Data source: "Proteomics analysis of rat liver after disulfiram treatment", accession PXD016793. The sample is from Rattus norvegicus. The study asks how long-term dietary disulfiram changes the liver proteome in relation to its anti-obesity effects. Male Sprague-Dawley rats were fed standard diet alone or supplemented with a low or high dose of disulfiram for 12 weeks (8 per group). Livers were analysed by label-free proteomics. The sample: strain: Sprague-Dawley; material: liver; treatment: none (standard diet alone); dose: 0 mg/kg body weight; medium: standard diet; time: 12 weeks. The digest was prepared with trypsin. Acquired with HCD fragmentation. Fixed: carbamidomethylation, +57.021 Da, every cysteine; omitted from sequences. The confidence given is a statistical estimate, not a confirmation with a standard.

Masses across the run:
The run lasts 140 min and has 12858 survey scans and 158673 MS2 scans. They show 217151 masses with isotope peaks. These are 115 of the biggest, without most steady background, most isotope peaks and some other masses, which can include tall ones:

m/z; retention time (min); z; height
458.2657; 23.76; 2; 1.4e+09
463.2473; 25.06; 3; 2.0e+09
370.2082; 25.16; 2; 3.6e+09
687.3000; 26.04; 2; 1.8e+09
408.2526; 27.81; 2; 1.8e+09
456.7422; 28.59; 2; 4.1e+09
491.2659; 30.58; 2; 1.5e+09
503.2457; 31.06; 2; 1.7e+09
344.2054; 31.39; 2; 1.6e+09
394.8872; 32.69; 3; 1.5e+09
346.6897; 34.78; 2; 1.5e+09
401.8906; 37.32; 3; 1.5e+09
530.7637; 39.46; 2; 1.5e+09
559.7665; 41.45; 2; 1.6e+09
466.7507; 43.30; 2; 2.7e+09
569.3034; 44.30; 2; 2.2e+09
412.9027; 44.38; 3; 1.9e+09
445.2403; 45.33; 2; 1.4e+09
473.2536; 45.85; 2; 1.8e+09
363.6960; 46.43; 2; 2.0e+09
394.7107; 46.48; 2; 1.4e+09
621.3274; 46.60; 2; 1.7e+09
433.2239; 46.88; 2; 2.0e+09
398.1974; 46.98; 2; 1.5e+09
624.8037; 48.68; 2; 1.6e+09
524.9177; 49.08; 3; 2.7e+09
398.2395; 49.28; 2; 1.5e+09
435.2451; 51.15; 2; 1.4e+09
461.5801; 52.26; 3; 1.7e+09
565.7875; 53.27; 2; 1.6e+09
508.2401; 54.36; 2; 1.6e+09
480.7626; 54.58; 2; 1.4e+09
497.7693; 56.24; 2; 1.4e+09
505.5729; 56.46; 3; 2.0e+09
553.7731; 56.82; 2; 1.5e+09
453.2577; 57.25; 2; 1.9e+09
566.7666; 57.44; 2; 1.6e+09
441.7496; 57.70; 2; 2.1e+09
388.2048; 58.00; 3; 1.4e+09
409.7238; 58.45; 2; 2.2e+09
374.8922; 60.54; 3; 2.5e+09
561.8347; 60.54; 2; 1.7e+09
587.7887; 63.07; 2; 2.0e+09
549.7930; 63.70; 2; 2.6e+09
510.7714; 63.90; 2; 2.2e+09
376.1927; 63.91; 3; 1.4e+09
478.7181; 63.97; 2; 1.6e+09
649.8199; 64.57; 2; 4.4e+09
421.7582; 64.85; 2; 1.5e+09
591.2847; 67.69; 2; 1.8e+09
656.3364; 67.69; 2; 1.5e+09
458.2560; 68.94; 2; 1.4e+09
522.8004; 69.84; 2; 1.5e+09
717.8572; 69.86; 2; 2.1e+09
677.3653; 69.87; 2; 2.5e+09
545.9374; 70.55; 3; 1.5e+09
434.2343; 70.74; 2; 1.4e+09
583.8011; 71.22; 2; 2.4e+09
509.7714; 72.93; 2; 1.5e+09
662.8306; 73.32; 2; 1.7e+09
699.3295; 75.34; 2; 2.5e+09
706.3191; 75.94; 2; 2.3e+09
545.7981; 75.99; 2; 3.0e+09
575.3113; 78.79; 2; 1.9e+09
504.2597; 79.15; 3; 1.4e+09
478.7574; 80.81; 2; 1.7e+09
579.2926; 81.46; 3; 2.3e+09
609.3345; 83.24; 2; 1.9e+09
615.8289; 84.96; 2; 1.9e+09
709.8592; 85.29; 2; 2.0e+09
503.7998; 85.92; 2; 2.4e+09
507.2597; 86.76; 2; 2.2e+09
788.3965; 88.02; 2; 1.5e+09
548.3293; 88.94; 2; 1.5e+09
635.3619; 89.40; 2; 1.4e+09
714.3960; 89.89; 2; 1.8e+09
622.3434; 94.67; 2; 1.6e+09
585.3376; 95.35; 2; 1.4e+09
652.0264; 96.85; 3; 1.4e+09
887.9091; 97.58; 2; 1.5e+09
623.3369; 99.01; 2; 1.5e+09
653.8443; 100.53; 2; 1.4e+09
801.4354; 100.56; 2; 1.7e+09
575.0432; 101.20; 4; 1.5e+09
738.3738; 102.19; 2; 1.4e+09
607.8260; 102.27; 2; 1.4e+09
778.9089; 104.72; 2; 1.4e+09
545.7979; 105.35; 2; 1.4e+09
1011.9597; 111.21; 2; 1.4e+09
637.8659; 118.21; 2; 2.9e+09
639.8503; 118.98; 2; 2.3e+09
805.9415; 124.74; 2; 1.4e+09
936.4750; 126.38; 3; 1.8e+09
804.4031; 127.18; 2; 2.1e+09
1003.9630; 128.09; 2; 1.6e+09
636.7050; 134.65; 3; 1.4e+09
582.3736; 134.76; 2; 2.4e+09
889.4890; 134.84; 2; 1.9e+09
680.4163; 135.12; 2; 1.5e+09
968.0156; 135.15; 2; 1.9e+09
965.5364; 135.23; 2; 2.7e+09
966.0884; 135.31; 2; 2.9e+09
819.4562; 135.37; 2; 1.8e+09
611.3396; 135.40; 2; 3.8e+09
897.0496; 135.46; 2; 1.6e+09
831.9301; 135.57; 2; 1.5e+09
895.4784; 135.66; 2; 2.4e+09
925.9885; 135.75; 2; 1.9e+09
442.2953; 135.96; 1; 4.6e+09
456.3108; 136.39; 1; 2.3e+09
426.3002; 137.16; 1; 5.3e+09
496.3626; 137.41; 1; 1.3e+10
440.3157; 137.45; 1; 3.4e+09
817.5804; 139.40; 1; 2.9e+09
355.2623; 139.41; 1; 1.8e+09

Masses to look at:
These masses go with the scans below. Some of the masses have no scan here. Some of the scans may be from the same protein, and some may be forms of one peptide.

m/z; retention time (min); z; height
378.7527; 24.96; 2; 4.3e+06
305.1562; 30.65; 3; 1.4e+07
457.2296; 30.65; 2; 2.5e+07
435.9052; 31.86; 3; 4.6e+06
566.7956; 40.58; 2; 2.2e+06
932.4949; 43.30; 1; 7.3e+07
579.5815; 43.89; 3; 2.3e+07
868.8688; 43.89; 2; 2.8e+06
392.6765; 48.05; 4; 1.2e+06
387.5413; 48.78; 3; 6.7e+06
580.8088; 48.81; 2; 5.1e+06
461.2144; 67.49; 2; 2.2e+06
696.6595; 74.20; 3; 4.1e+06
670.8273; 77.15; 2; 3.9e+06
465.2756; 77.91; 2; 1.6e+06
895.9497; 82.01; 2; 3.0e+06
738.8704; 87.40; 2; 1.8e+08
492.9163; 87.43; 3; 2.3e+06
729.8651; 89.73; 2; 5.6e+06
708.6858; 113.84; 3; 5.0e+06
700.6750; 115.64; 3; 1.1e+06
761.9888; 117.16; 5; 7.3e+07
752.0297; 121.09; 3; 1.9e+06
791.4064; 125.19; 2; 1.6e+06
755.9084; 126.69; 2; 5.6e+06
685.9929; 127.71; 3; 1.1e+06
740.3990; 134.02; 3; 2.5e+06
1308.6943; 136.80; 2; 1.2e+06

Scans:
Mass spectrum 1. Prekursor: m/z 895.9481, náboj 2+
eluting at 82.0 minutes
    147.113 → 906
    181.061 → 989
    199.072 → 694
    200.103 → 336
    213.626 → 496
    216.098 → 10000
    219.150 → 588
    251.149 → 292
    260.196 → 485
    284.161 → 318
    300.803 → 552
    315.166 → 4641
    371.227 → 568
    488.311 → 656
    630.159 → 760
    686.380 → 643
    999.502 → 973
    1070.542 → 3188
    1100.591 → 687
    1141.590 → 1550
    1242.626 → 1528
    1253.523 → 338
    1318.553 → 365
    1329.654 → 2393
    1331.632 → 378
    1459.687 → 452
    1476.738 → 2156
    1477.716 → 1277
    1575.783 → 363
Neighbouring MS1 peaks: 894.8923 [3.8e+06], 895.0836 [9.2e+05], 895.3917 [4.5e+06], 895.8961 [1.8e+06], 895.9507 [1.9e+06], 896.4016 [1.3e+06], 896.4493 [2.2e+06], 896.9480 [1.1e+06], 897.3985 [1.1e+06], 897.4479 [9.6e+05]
Sequence: SQVFSTAAD(-18.01)GQTQVEIK (confidence 0.50); SQVFSTAADGQT(-18.01)QVEIK (confidence 0.30); something else (confidence 0.20)
The fragments leave the site open.
Source protein: Stress-70 protein, mitochondrial (Hspa9, P48721), if the peptide is right
Identified fragments, taking the likeliest candidate:
147.113  y1
199.072  b2-NH3
216.098  b2
260.196  y2
315.166  b3
371.227  y3-H2O
488.311  y4
999.502  y9
1070.542  y10
1141.590  y11
1242.626  y12
1329.654  y13
1459.687  y14-NH3
1476.738  y14
1575.783  y15

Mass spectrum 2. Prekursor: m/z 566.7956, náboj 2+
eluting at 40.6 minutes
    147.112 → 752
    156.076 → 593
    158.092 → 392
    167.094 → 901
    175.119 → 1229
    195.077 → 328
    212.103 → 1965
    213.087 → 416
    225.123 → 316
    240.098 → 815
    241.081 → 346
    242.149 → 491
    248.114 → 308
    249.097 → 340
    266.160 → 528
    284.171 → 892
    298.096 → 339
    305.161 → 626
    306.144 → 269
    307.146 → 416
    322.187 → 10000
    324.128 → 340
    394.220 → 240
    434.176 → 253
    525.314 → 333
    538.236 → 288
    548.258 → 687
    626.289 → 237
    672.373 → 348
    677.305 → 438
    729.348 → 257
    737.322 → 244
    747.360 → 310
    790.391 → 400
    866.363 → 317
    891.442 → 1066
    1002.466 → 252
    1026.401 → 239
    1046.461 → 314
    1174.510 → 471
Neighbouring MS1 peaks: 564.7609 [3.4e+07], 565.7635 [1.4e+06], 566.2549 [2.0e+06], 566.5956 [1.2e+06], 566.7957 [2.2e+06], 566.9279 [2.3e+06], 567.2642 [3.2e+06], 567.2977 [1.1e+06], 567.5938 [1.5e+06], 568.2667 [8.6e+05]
Sequence: LQTLEGENTK (confidence 0.99)
Source protein: FYVE and coiled-coil domain-containing protein 1 (Fyco1, D3Z9D2)
Identified fragments:
147.112  y1
225.123  b2-NH3
242.149  b2
548.258  y5
677.305  y6
790.391  y7
891.442  y8
1002.466  y9-NH3

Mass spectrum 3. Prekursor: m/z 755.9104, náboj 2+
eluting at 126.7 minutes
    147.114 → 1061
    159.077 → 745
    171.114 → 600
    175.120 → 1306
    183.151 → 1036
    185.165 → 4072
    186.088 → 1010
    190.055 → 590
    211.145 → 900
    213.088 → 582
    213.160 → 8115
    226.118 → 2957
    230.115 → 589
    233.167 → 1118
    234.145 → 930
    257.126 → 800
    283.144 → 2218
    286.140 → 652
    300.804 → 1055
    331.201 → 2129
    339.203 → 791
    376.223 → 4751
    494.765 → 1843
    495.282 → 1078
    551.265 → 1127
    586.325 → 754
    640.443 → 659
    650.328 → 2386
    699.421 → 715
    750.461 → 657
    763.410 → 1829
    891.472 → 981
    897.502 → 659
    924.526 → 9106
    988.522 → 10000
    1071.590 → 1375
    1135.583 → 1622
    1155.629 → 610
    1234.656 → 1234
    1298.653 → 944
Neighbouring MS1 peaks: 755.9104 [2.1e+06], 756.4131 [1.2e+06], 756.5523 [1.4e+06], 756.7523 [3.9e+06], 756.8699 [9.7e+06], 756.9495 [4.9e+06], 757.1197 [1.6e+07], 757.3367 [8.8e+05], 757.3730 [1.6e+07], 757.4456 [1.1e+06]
Sequence: VLYFPQIVSM(+15.99)AAR (confidence 0.99)
Source protein: Isochorismatase domain-containing protein 2 (Isoc2, Q5U3Z3)
Identified fragments:
175.120  y1
185.165  a2
213.160  b2
226.118  PQ internal
339.203  PQI internal
376.223  b3
494.765  y9²⁺
551.265  y5
586.325  y6-CH4SO
650.328  y6
763.410  y7
891.472  y8
924.526  y9-CH4SO
988.522  y9
1071.590  y10-CH4SO
1135.583  y10
1234.656  y11-CH4SO
1298.653  y11

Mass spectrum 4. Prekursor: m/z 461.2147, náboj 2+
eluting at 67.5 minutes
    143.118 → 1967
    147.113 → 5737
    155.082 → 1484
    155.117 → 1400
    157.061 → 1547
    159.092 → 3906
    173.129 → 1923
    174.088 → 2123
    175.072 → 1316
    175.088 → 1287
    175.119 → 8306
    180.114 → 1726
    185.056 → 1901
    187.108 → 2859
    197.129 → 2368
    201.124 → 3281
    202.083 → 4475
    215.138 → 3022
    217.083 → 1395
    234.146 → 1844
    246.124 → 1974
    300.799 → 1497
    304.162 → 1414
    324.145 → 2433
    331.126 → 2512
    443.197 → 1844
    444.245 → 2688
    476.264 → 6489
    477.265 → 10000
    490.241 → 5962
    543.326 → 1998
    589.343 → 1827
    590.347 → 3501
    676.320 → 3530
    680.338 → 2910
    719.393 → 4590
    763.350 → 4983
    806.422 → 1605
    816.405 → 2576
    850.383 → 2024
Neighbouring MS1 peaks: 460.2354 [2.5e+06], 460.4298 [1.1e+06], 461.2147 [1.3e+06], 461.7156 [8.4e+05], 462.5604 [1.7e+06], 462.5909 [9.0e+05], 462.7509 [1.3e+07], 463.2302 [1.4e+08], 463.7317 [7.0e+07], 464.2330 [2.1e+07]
Sequence: ASSWWER (confidence 0.99)
Source protein: Fatty acid desaturase 6 (Fads6, D3ZEE9)
Identified fragments:
159.092  immonium W
175.119  y1
304.162  y2
490.241  y3
676.320  y4
763.350  y5
850.383  y6

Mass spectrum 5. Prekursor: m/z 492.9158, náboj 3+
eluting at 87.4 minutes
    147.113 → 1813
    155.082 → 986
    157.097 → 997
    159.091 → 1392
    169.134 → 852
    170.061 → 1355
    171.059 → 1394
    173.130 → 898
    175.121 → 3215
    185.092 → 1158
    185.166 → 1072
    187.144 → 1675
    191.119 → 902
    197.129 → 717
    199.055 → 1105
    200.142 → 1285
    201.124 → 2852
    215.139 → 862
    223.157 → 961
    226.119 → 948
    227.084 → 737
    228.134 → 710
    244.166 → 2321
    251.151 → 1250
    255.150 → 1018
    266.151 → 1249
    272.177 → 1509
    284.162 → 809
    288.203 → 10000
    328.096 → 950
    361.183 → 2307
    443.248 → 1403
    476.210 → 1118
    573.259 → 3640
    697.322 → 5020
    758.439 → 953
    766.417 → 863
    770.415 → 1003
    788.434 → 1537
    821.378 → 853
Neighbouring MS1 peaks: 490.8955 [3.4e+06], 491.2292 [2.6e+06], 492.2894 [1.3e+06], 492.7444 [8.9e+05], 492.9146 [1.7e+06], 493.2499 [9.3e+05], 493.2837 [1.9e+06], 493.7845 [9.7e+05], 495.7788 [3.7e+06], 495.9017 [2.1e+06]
Sequence: TTPSVVAFTPDGER (confidence 0.90)
Source protein: Stress-70 protein, mitochondrial (Hspa9, P48721)
Identified fragments:
175.121  y1
185.092  b2-H2O
361.183  y3
476.210  y4
573.259  y5
821.378  y7

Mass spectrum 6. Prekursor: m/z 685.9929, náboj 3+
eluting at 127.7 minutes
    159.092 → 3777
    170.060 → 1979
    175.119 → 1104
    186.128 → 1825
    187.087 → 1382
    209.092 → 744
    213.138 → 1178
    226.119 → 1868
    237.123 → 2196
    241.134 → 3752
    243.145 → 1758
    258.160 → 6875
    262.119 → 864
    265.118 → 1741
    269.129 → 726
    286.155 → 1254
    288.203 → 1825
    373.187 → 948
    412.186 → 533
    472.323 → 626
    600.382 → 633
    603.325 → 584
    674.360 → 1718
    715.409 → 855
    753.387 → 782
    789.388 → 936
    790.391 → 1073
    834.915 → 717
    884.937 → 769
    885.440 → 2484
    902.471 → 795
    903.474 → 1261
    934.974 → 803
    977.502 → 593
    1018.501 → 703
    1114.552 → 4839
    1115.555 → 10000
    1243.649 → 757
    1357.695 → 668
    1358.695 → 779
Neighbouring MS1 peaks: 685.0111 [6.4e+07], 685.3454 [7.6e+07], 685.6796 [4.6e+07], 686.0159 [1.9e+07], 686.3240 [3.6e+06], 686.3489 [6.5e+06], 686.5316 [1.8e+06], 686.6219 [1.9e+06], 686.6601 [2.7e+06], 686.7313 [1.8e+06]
Sequence: STNGDTFLGGEDFDQALLR (confidence 0.90)
Source protein: Stress-70 protein, mitochondrial (Hspa9, P48721)
Identified fragments:
175.119  y1
288.203  y2
472.323  y4
600.382  y5
715.409  y6
977.502  y8

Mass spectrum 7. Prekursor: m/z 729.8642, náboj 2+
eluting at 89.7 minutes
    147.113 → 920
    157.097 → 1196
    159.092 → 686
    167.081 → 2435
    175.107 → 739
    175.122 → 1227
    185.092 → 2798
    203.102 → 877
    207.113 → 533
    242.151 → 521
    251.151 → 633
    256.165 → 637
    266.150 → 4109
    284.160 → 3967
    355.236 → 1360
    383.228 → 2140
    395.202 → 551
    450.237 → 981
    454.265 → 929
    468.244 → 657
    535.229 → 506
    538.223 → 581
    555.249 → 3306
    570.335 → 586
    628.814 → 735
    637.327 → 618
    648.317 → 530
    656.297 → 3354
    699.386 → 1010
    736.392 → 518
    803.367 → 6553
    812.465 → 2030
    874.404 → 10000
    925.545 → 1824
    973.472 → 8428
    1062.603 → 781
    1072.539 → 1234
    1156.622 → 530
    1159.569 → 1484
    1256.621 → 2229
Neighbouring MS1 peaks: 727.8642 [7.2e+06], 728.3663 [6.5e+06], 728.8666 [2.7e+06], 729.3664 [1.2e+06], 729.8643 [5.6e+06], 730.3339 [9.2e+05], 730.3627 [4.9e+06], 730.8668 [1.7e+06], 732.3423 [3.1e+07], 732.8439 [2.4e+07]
Sequence: TTPSVVAFTPD(-18.01)GER (confidence 0.70); TTPSVVAFTPDGE(-18.01)R (confidence 0.15); something else (confidence 0.15)
The fragments leave the site open.
Source protein: Stress-70 protein, mitochondrial (Hspa9, P48721)
Identified fragments, taking the likeliest candidate:
175.107  a2
185.092  b2-H2O
203.102  b2
266.150  PSV-H2O internal
284.160  PSV internal
383.228  PSVV internal
454.265  PSVVA internal
468.244  b5-H2O
538.223  y5-NH3
555.249  y5
628.814  y12²⁺
656.297  y6
803.367  y7
874.404  y8
973.472  y9
1072.539  y10
1159.569  y11
1256.621  y12

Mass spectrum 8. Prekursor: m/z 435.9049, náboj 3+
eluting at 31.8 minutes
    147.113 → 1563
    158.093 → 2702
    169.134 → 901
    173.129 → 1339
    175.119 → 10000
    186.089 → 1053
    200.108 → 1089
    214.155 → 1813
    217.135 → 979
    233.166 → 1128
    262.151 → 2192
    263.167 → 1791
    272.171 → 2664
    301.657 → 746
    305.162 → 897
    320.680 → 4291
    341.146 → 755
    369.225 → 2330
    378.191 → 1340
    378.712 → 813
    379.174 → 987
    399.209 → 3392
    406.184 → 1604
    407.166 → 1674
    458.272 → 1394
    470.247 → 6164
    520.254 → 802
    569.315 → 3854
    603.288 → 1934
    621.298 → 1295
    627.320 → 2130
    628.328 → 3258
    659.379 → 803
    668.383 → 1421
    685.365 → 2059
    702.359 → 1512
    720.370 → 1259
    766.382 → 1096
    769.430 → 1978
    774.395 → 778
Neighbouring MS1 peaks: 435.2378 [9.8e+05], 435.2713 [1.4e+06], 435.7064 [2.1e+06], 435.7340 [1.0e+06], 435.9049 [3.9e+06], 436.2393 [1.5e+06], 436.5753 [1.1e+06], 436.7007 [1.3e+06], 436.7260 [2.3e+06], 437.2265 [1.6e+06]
Sequence: QGTHITVVAHSR (confidence 0.99)
Source protein: Pyruvate dehydrogenase E1 component subunit beta, mitochondrial (Pdhb, P49432)
Identified fragments:
158.093  a2
175.119  y1
186.089  b2
200.108  y3²⁺
262.151  y2
399.209  y3
406.184  b4-H2O
407.166  b4-NH3
470.247  y4
520.254  b5-NH3
569.315  y5
621.298  b6-NH3
668.383  y6
720.370  b7-NH3
769.430  y7

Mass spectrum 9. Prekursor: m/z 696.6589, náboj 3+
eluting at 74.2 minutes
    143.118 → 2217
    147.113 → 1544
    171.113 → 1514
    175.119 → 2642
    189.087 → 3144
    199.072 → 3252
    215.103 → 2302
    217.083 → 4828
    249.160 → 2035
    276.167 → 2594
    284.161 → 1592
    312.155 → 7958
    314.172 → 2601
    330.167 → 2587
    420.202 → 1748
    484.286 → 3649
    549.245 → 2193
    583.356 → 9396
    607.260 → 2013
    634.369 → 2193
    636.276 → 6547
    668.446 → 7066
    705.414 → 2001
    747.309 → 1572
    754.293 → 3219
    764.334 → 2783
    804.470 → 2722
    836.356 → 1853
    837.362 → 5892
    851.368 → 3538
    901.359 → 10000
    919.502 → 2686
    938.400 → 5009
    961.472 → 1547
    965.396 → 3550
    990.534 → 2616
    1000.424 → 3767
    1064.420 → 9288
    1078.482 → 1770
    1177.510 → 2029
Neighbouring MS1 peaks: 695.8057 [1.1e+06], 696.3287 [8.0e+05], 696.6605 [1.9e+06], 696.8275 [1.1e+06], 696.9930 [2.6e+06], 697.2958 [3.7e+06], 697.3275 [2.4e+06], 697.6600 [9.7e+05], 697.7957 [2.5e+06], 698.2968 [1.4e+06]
Sequence: GLQVHVAVDACSSQSEMNR (confidence 0.99)
Source protein: Isochorismatase domain-containing protein 2 (Isoc2, Q5U3Z3)
Identified fragments:
143.118  a2
171.113  b2
175.119  y1
420.202  y3
549.245  y4
634.369  b6
636.276  y5
747.309  y6-NH3
764.334  y6
804.470  b8
851.368  y7
919.502  b9
938.400  y8
990.534  b10
Apparently also in the isolation window: DTLYFM(+15.99)DDTEK (2+, m/z 697.30): y1 147.113, b2 217.083, b3 330.167, y5 607.260, y6 754.293, y7 901.359, y8 1064.420, y9 1177.510

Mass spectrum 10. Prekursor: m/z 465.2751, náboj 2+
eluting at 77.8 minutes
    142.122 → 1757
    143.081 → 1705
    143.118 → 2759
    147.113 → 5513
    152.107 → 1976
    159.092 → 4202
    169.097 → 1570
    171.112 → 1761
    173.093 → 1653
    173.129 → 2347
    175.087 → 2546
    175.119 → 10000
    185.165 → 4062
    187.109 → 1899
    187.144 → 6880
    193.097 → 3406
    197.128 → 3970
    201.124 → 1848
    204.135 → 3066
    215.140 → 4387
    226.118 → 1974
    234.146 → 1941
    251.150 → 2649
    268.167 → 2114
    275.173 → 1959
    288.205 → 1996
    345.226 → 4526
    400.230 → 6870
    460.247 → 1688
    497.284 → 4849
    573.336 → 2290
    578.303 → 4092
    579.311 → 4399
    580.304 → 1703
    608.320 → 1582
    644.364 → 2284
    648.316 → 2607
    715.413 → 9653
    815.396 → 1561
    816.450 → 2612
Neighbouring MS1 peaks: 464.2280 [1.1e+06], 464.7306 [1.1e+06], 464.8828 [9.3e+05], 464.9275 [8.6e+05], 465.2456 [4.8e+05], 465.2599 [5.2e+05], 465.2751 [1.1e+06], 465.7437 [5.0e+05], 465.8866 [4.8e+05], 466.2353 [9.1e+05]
Sequence: LTAALDGLR (confidence 0.99)
Source protein: Polyamine deacetylase HDAC10 (Hdac10, Q569C4)
Identified fragments:
143.081  AA internal
143.118  GL-CO internal
171.112  GL internal
173.093  TA internal
175.119  y1
187.144  a2
197.128  b2-H2O
215.140  b2
268.167  b3-H2O
288.205  y2
345.226  y3
460.247  y4
573.336  y5
644.364  y6
715.413  y7
816.450  y8

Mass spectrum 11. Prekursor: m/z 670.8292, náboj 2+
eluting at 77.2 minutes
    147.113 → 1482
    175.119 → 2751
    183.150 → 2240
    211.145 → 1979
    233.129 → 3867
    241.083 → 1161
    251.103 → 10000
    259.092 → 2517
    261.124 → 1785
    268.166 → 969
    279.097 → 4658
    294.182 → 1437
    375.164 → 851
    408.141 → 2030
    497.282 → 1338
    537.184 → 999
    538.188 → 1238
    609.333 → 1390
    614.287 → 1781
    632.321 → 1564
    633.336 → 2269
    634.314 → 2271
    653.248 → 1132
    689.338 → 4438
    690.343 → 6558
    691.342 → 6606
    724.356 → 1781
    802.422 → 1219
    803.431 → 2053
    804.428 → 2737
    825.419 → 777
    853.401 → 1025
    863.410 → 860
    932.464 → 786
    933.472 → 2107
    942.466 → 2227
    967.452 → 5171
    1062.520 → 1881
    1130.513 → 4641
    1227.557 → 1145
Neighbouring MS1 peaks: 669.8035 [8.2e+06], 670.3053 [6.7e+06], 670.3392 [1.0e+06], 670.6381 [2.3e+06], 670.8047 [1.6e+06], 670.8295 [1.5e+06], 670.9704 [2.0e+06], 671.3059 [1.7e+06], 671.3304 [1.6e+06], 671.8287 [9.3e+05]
Sequence: LPYNEDSYLAR (confidence 0.99)
Source protein: Fatty acid desaturase 6 (Fads6, D3ZEE9)
Identified fragments:
175.119  y1
183.150  a2
211.145  b2
375.164  PYN internal
609.333  y5
614.287  y10²⁺
724.356  y6
853.401  y7
967.452  y8
1130.513  y9
1227.557  y10
Apparently also in the isolation window: DYEEIGPSICR (2+, m/z 669.80): b2 279.097, b3 408.141, b4 537.184, y5 632.321, y6 689.338, y7 802.422

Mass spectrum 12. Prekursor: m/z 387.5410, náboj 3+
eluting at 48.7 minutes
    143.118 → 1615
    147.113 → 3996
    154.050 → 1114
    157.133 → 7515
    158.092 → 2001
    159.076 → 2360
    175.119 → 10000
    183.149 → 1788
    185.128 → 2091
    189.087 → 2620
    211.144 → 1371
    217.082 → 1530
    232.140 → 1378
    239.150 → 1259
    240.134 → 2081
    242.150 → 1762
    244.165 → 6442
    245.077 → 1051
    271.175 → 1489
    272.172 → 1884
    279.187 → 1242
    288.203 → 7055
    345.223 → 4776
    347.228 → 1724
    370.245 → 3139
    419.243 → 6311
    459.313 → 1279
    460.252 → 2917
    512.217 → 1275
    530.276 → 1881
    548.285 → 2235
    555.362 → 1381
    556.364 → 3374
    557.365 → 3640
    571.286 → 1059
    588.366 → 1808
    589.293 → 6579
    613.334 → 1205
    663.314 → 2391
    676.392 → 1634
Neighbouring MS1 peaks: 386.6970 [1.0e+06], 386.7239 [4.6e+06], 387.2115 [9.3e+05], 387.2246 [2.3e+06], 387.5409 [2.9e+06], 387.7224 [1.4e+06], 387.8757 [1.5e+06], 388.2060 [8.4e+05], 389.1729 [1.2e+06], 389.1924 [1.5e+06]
Sequence: KQLQDEMLR (confidence 0.99)
Source protein: Prelamin-A/C (Lmna, P48679)
Identified fragments:
158.092  y1-NH3
175.119  y1
239.150  b2-H2O
240.134  b2-NH3
271.175  y2-NH3
288.203  y2
370.245  b3
419.243  y3
530.276  y4-H2O
548.285  y4
613.334  b5
663.314  y5

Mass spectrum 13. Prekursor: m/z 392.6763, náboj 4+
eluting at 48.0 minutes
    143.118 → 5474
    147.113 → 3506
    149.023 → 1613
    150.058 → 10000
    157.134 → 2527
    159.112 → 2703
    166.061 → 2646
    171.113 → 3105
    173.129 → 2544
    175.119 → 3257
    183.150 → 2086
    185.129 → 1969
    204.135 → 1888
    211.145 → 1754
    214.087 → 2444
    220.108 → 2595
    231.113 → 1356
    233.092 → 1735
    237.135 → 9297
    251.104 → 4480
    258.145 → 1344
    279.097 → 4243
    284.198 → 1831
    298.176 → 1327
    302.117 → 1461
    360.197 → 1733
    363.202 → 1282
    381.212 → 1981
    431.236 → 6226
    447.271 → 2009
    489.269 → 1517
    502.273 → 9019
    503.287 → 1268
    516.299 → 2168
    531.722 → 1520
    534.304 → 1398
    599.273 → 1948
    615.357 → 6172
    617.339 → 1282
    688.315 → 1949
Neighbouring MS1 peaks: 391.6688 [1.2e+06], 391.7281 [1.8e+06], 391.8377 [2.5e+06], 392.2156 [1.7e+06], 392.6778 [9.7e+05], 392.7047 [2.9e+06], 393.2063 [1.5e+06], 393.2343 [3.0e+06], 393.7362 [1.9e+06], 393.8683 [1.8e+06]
Sequence: not identified

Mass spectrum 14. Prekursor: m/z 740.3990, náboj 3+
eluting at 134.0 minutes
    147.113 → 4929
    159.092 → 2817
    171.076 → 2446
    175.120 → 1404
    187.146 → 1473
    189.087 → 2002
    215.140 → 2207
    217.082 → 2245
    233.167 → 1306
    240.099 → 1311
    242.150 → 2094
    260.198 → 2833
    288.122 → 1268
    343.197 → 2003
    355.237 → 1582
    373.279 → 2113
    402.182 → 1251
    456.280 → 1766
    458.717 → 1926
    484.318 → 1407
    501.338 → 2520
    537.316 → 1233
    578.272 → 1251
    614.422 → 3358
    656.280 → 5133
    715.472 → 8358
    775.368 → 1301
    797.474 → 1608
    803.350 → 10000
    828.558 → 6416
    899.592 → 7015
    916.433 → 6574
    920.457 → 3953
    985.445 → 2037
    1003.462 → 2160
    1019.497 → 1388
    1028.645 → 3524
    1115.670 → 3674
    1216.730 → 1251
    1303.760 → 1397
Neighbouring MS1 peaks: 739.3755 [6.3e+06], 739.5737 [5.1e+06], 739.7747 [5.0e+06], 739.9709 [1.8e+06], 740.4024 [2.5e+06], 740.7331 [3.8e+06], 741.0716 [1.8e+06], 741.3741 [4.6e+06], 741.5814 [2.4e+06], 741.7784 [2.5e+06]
Sequence: M(+15.99)QHSGVFLSTSEALTLQLIK (confidence 0.99)
Source protein: Isochorismatase domain-containing protein 2 (Isoc2, Q5U3Z3)
Identified fragments:
147.113  y1
171.076  ST-H2O internal
187.146  y3²⁺
189.087  ST internal
215.140  LT internal
217.082  SE internal
242.150  LQ internal
260.198  y2
343.197  TLQ internal
355.237  LQL internal
373.279  y3
402.182  b7²⁺
456.280  LTLQ internal
458.717  b8²⁺
484.318  y4-NH3
501.338  y4
614.422  y5
656.280  b6
715.472  y6
803.350  b7
828.558  y7
899.592  y8
916.433  b8
985.445  b9-H2O
1003.462  b9
1028.645  y9
1115.670  y10
1216.730  y11
1303.760  y12

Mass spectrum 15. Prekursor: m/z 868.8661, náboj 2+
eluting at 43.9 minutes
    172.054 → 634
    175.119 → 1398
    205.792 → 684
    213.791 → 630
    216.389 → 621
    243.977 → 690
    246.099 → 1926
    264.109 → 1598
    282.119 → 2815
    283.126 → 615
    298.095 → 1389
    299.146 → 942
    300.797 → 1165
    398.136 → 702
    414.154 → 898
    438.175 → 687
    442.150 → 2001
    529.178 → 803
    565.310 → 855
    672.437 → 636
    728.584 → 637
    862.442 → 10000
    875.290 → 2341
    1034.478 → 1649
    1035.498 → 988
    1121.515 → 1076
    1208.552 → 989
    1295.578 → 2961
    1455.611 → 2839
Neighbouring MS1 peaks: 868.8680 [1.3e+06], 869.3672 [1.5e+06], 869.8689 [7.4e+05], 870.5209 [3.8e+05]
Sequence: GSHCSSSGDPAEYNLR (confidence 0.99)
Source protein: Prelamin-A/C (Lmna, P48679)
Identified fragments:
175.119  y1
264.109  b3-H2O
282.119  b3
298.095  HC internal
414.154  a4
442.150  b4
529.178  b5
565.310  y4
862.442  y7
875.290  b9
1034.478  y9
1121.515  y10
1208.552  y11
1295.578  y12
1455.611  y13

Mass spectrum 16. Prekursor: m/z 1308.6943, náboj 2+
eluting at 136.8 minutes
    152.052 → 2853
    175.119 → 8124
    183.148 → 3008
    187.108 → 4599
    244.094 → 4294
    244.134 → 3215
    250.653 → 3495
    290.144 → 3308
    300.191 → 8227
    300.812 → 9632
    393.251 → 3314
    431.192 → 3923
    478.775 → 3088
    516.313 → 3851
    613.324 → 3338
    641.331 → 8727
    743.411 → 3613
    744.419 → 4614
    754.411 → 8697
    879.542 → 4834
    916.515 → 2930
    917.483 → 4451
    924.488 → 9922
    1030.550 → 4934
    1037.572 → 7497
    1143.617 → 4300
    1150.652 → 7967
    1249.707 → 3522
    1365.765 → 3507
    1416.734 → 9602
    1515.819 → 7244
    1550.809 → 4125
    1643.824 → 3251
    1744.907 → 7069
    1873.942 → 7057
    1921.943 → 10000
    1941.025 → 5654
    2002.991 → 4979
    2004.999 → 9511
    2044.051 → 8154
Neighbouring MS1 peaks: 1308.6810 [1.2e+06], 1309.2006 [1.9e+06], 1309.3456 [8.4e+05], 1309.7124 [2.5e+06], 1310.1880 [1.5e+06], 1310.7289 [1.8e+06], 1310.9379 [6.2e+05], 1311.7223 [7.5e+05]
Sequence: SVLLCGIETQVCILNTALDLLDR (confidence 0.99)
Source protein: Isochorismatase domain-containing protein 2 (Isoc2, Q5U3Z3)
Identified fragments:
175.119  y1
187.108  b2
290.144  y2
300.191  b3
516.313  y4
613.324  y5-H2O
743.411  b7
744.419  y6
916.515  y8
1030.550  y9
1143.617  y10
1416.734  y12
1515.819  y13
1744.907  y15
1873.942  y16
2044.051  y18

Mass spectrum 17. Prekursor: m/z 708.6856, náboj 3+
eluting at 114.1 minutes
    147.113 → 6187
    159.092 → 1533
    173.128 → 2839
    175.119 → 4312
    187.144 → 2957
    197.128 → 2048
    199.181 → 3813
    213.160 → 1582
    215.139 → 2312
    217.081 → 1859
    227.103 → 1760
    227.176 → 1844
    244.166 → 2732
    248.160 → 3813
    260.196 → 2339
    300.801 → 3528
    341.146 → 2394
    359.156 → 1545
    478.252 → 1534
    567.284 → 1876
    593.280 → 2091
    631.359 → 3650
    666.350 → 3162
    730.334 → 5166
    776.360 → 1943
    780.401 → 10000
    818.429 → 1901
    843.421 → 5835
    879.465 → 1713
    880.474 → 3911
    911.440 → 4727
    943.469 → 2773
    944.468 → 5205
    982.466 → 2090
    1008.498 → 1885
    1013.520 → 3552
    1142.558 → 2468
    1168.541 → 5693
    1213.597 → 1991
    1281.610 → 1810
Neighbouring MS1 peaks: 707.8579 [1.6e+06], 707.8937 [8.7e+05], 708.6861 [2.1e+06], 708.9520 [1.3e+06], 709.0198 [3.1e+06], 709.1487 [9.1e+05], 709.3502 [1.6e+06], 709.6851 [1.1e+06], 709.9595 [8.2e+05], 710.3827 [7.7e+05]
Sequence: unassigned

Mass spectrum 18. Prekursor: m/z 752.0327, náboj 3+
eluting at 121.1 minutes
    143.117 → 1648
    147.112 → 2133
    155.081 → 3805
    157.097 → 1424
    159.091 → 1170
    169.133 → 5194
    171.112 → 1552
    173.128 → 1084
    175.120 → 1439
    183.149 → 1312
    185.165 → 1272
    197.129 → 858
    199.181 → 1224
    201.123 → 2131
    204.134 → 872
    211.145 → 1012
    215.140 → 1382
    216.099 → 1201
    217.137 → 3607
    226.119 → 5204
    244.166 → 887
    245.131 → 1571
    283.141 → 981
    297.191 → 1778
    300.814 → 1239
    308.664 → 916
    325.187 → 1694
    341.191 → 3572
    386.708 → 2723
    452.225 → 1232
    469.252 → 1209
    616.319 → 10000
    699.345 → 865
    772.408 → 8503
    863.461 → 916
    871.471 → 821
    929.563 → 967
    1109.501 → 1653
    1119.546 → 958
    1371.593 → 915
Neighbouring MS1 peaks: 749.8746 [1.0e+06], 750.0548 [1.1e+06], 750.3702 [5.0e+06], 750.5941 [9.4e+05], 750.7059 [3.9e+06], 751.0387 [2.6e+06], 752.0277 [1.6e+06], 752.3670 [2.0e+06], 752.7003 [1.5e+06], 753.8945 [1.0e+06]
Sequence: MAIGIDLGTTYSCVGVFQHGK (confidence 0.90)
Source protein: Heat shock 70 kDa protein 1-like (Hspa1l, P55063)
Identified fragments:
147.112  y1
204.134  y2
308.664  y5²⁺
341.191  y3
386.708  y7²⁺
452.225  y4-NH3
469.252  y4
616.319  y5
772.408  y7
871.471  y8

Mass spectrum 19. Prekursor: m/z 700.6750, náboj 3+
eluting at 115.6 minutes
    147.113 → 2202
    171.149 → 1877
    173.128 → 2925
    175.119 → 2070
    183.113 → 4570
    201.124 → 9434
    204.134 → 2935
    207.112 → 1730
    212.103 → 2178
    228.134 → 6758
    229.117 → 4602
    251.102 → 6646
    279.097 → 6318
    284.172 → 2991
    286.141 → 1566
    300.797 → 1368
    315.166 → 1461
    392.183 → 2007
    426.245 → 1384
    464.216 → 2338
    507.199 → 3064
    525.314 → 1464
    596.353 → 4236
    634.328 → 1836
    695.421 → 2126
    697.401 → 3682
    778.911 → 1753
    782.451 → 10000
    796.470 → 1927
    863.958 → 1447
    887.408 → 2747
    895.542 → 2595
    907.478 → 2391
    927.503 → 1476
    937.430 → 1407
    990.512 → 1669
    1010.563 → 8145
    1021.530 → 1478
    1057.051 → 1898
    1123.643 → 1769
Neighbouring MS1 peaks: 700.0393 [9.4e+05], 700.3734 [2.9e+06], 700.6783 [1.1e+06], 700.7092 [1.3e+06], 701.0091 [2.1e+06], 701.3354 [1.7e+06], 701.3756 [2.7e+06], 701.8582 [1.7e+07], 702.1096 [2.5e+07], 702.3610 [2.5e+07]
Sequence: GAVVGIDLGTTNSCVAVMEGK + a sodium ion in place of a proton (+21.982 Da) (site open) (confidence 0.40); something else (confidence 0.60)
Source protein: Stress-70 protein, mitochondrial (Hspa9, P48721), if the peptide is right
Identified fragments:
147.113  y1
204.134  y2
228.134  b3
315.166  y3-H2O
464.216  y4
887.408  y17²⁺

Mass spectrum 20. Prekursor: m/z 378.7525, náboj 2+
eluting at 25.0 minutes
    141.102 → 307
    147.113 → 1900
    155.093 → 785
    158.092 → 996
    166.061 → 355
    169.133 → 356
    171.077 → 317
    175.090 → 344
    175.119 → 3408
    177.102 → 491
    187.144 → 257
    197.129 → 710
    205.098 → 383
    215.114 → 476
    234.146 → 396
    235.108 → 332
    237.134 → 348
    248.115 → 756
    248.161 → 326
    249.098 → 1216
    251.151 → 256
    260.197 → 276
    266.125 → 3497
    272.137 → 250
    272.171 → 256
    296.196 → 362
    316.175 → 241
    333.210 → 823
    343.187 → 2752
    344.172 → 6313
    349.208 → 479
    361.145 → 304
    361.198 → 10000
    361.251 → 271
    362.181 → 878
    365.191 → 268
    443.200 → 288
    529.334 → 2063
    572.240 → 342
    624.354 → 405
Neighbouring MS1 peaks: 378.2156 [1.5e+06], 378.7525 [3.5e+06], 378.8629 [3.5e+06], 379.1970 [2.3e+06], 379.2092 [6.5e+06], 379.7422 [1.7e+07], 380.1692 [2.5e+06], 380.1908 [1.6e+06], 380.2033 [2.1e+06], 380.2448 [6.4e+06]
Sequence: VKPVVSK (confidence 0.90)
Source protein: Fatty acid desaturase 6 (Fads6, D3ZEE9)
Identified fragments:
147.113  y1
234.146  y2
333.210  y3
529.334  y5

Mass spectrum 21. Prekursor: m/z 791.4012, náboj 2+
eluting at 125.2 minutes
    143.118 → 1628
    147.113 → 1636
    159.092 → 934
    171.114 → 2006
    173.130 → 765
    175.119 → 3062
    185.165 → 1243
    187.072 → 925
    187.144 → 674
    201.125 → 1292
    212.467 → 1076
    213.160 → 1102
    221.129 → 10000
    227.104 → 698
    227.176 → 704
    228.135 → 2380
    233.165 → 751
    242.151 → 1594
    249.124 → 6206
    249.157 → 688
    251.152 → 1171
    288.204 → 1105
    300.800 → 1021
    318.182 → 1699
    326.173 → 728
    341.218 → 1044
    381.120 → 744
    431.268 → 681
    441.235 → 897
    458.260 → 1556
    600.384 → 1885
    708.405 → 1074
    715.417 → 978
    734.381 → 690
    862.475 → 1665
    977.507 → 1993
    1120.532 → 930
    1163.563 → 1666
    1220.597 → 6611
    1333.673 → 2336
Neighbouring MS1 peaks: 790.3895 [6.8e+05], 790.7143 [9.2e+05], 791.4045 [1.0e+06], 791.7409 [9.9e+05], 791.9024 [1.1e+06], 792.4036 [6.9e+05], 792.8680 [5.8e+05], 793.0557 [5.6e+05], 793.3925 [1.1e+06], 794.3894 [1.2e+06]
Relative to scan 6, this peptide measures about 474.17 Da lighter. Recurring here: that scan's y1, y2, y5, y6 and y8.
Sequence: TFLGGEDFDQALLR (confidence 0.99)
Source protein: Stress-70 protein, mitochondrial (Hspa9, P48721)
Identified fragments:
143.118  LG-CO internal
171.114  LG internal
175.119  y1
187.072  GE internal
221.129  a2
227.176  LL internal
228.135  LGG internal
249.124  b2
288.204  y2
318.182  FLG internal
600.384  y5
715.417  y6
862.475  y7
977.507  y8
1163.563  y10
1220.597  y11
1333.673  y12

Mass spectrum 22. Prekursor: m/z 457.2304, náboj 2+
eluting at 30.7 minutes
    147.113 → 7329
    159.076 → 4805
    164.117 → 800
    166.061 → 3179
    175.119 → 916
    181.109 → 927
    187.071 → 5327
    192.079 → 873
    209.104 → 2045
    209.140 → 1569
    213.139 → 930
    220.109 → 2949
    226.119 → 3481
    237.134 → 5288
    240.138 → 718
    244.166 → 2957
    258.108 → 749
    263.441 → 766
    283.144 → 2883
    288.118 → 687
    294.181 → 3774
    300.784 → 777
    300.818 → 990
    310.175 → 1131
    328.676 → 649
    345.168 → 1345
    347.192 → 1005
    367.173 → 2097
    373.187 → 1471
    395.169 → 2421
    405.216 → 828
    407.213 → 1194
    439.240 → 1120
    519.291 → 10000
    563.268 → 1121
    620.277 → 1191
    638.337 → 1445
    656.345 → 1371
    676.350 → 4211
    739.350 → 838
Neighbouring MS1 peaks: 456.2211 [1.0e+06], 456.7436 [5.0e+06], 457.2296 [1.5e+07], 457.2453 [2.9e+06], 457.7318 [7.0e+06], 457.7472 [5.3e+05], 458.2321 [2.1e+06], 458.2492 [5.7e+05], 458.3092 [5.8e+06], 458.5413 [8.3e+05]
Sequence: DAAHPQFK (confidence 0.95)
Source protein: Isochorismatase domain-containing protein 2 (Isoc2, Q5U3Z3)
Identified fragments:
147.113  y1
159.076  a2
181.109  AH-CO internal
187.071  b2
209.104  AH internal
226.119  PQ internal
258.108  b3
294.181  y2
328.676  y5²⁺
367.173  a4
373.187  PQF internal
395.169  b4
405.216  y3-NH3
519.291  y4
620.277  b6
656.345  y5

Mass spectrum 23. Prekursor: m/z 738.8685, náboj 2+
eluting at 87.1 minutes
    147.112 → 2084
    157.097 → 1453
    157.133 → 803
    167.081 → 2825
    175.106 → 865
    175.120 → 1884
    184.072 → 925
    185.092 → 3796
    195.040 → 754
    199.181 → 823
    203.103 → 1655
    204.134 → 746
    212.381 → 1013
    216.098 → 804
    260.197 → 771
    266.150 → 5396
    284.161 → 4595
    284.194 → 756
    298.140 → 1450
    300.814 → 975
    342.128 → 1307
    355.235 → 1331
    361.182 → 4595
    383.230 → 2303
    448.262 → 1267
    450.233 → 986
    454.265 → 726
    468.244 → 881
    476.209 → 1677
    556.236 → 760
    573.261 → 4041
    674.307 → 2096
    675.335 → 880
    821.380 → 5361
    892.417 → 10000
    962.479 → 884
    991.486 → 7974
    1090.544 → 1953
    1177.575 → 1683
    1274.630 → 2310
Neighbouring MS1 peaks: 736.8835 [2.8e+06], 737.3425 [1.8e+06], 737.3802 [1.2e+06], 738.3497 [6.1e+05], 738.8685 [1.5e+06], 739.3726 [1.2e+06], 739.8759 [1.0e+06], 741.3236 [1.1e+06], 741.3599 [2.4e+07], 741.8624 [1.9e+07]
Same neutral mass as scan 5, at another charge and at about the same time. Shared peaks include that scan's y1, y3, y4, y5 and y7.
Sequence: TTPSVVAFTPDGER (confidence 0.99)
Source protein: Stress-70 protein, mitochondrial (Hspa9, P48721)
Identified fragments:
175.106  a2
175.120  y1
185.092  b2-H2O
203.103  b2
266.150  PSV-H2O internal
284.161  PSV internal
361.182  y3
383.230  PSVV internal
454.265  PSVVA internal
468.244  b5-H2O
476.209  y4
556.236  y5-NH3
573.261  y5
674.307  y6
821.380  y7
892.417  y8
991.486  y9
1090.544  y10
1177.575  y11
1274.630  y12

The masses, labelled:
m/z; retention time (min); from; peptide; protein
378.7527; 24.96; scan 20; VKPVVSK; Fads6
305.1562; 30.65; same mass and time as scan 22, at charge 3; DAAHPQFK; Isoc2
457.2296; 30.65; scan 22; DAAHPQFK; Isoc2
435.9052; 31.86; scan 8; QGTHITVVAHSR; Pdhb
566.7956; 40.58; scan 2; LQTLEGENTK; Fyco1
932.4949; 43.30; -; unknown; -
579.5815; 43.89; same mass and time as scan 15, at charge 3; GSHCSSSGDPAEYNLR; Lmna
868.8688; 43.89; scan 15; GSHCSSSGDPAEYNLR; Lmna
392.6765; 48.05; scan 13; unknown; -
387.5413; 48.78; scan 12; KQLQDEMLR; Lmna
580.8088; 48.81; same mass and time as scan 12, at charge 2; KQLQDEMLR; Lmna
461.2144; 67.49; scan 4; ASSWWER; Fads6
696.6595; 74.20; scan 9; GLQVHVAVDACSSQSEMNR; Isoc2
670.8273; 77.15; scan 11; LPYNEDSYLAR; Fads6
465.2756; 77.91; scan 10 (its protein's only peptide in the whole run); LTAALDGLR; Hdac10 (rests on one peptide)
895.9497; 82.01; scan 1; SQVFSTAAD(-18.01)GQTQVEIK (uncertain); Hspa9, if the peptide is right
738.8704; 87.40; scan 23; TTPSVVAFTPDGER; Hspa9
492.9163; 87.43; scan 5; TTPSVVAFTPDGER; Hspa9
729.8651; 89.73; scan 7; TTPSVVAFTPD(-18.01)GER (site uncertain); Hspa9
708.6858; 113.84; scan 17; unknown; -
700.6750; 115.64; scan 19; GAVVGIDLGTTNSCVAVMEGK and a sodium ion in place of a proton (+21.982 Da), position not fixed by the fragments (only a guess); Hspa9, if the peptide is right
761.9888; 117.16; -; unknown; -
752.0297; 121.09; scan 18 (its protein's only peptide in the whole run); MAIGIDLGTTYSCVGVFQHGK; Hspa1l (rests on one peptide)
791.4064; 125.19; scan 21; TFLGGEDFDQALLR; Hspa9
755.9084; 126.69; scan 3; VLYFPQIVSM(+15.99)AAR; Isoc2
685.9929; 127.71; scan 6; STNGDTFLGGEDFDQALLR; Hspa9
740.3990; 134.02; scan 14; M(+15.99)QHSGVFLSTSEALTLQLIK; Isoc2
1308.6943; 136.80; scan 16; SVLLCGIETQVCILNTALDLLDR; Isoc2

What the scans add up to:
- Scans 3, 9, 14, 16 and 22: 5 peptides of Isochorismatase domain-containing protein 2 (Isoc2, Q5U3Z3). These scans cover residues 31-43, 103-144 and 151-178 of its 210 residues.
- Scans 4, 11 and 20: 3 peptides of Fatty acid desaturase 6 (Fads6, D3ZEE9). These scans cover residues 31-37, 294-300 and 307-317 of its 342 residues.
- Scans 5, 6, 7, 21 and 23: 3 peptides of Stress-70 protein, mitochondrial (Hspa9, P48721). These scans cover residues 86-99 and 266-284 of its 679 residues. Scans 1 and 19 may belong here too.
- Scans 12 and 15: 2 peptides of Prelamin-A/C (Lmna, P48679). These scans cover residues 181-189 and 569-584 of its 665 residues.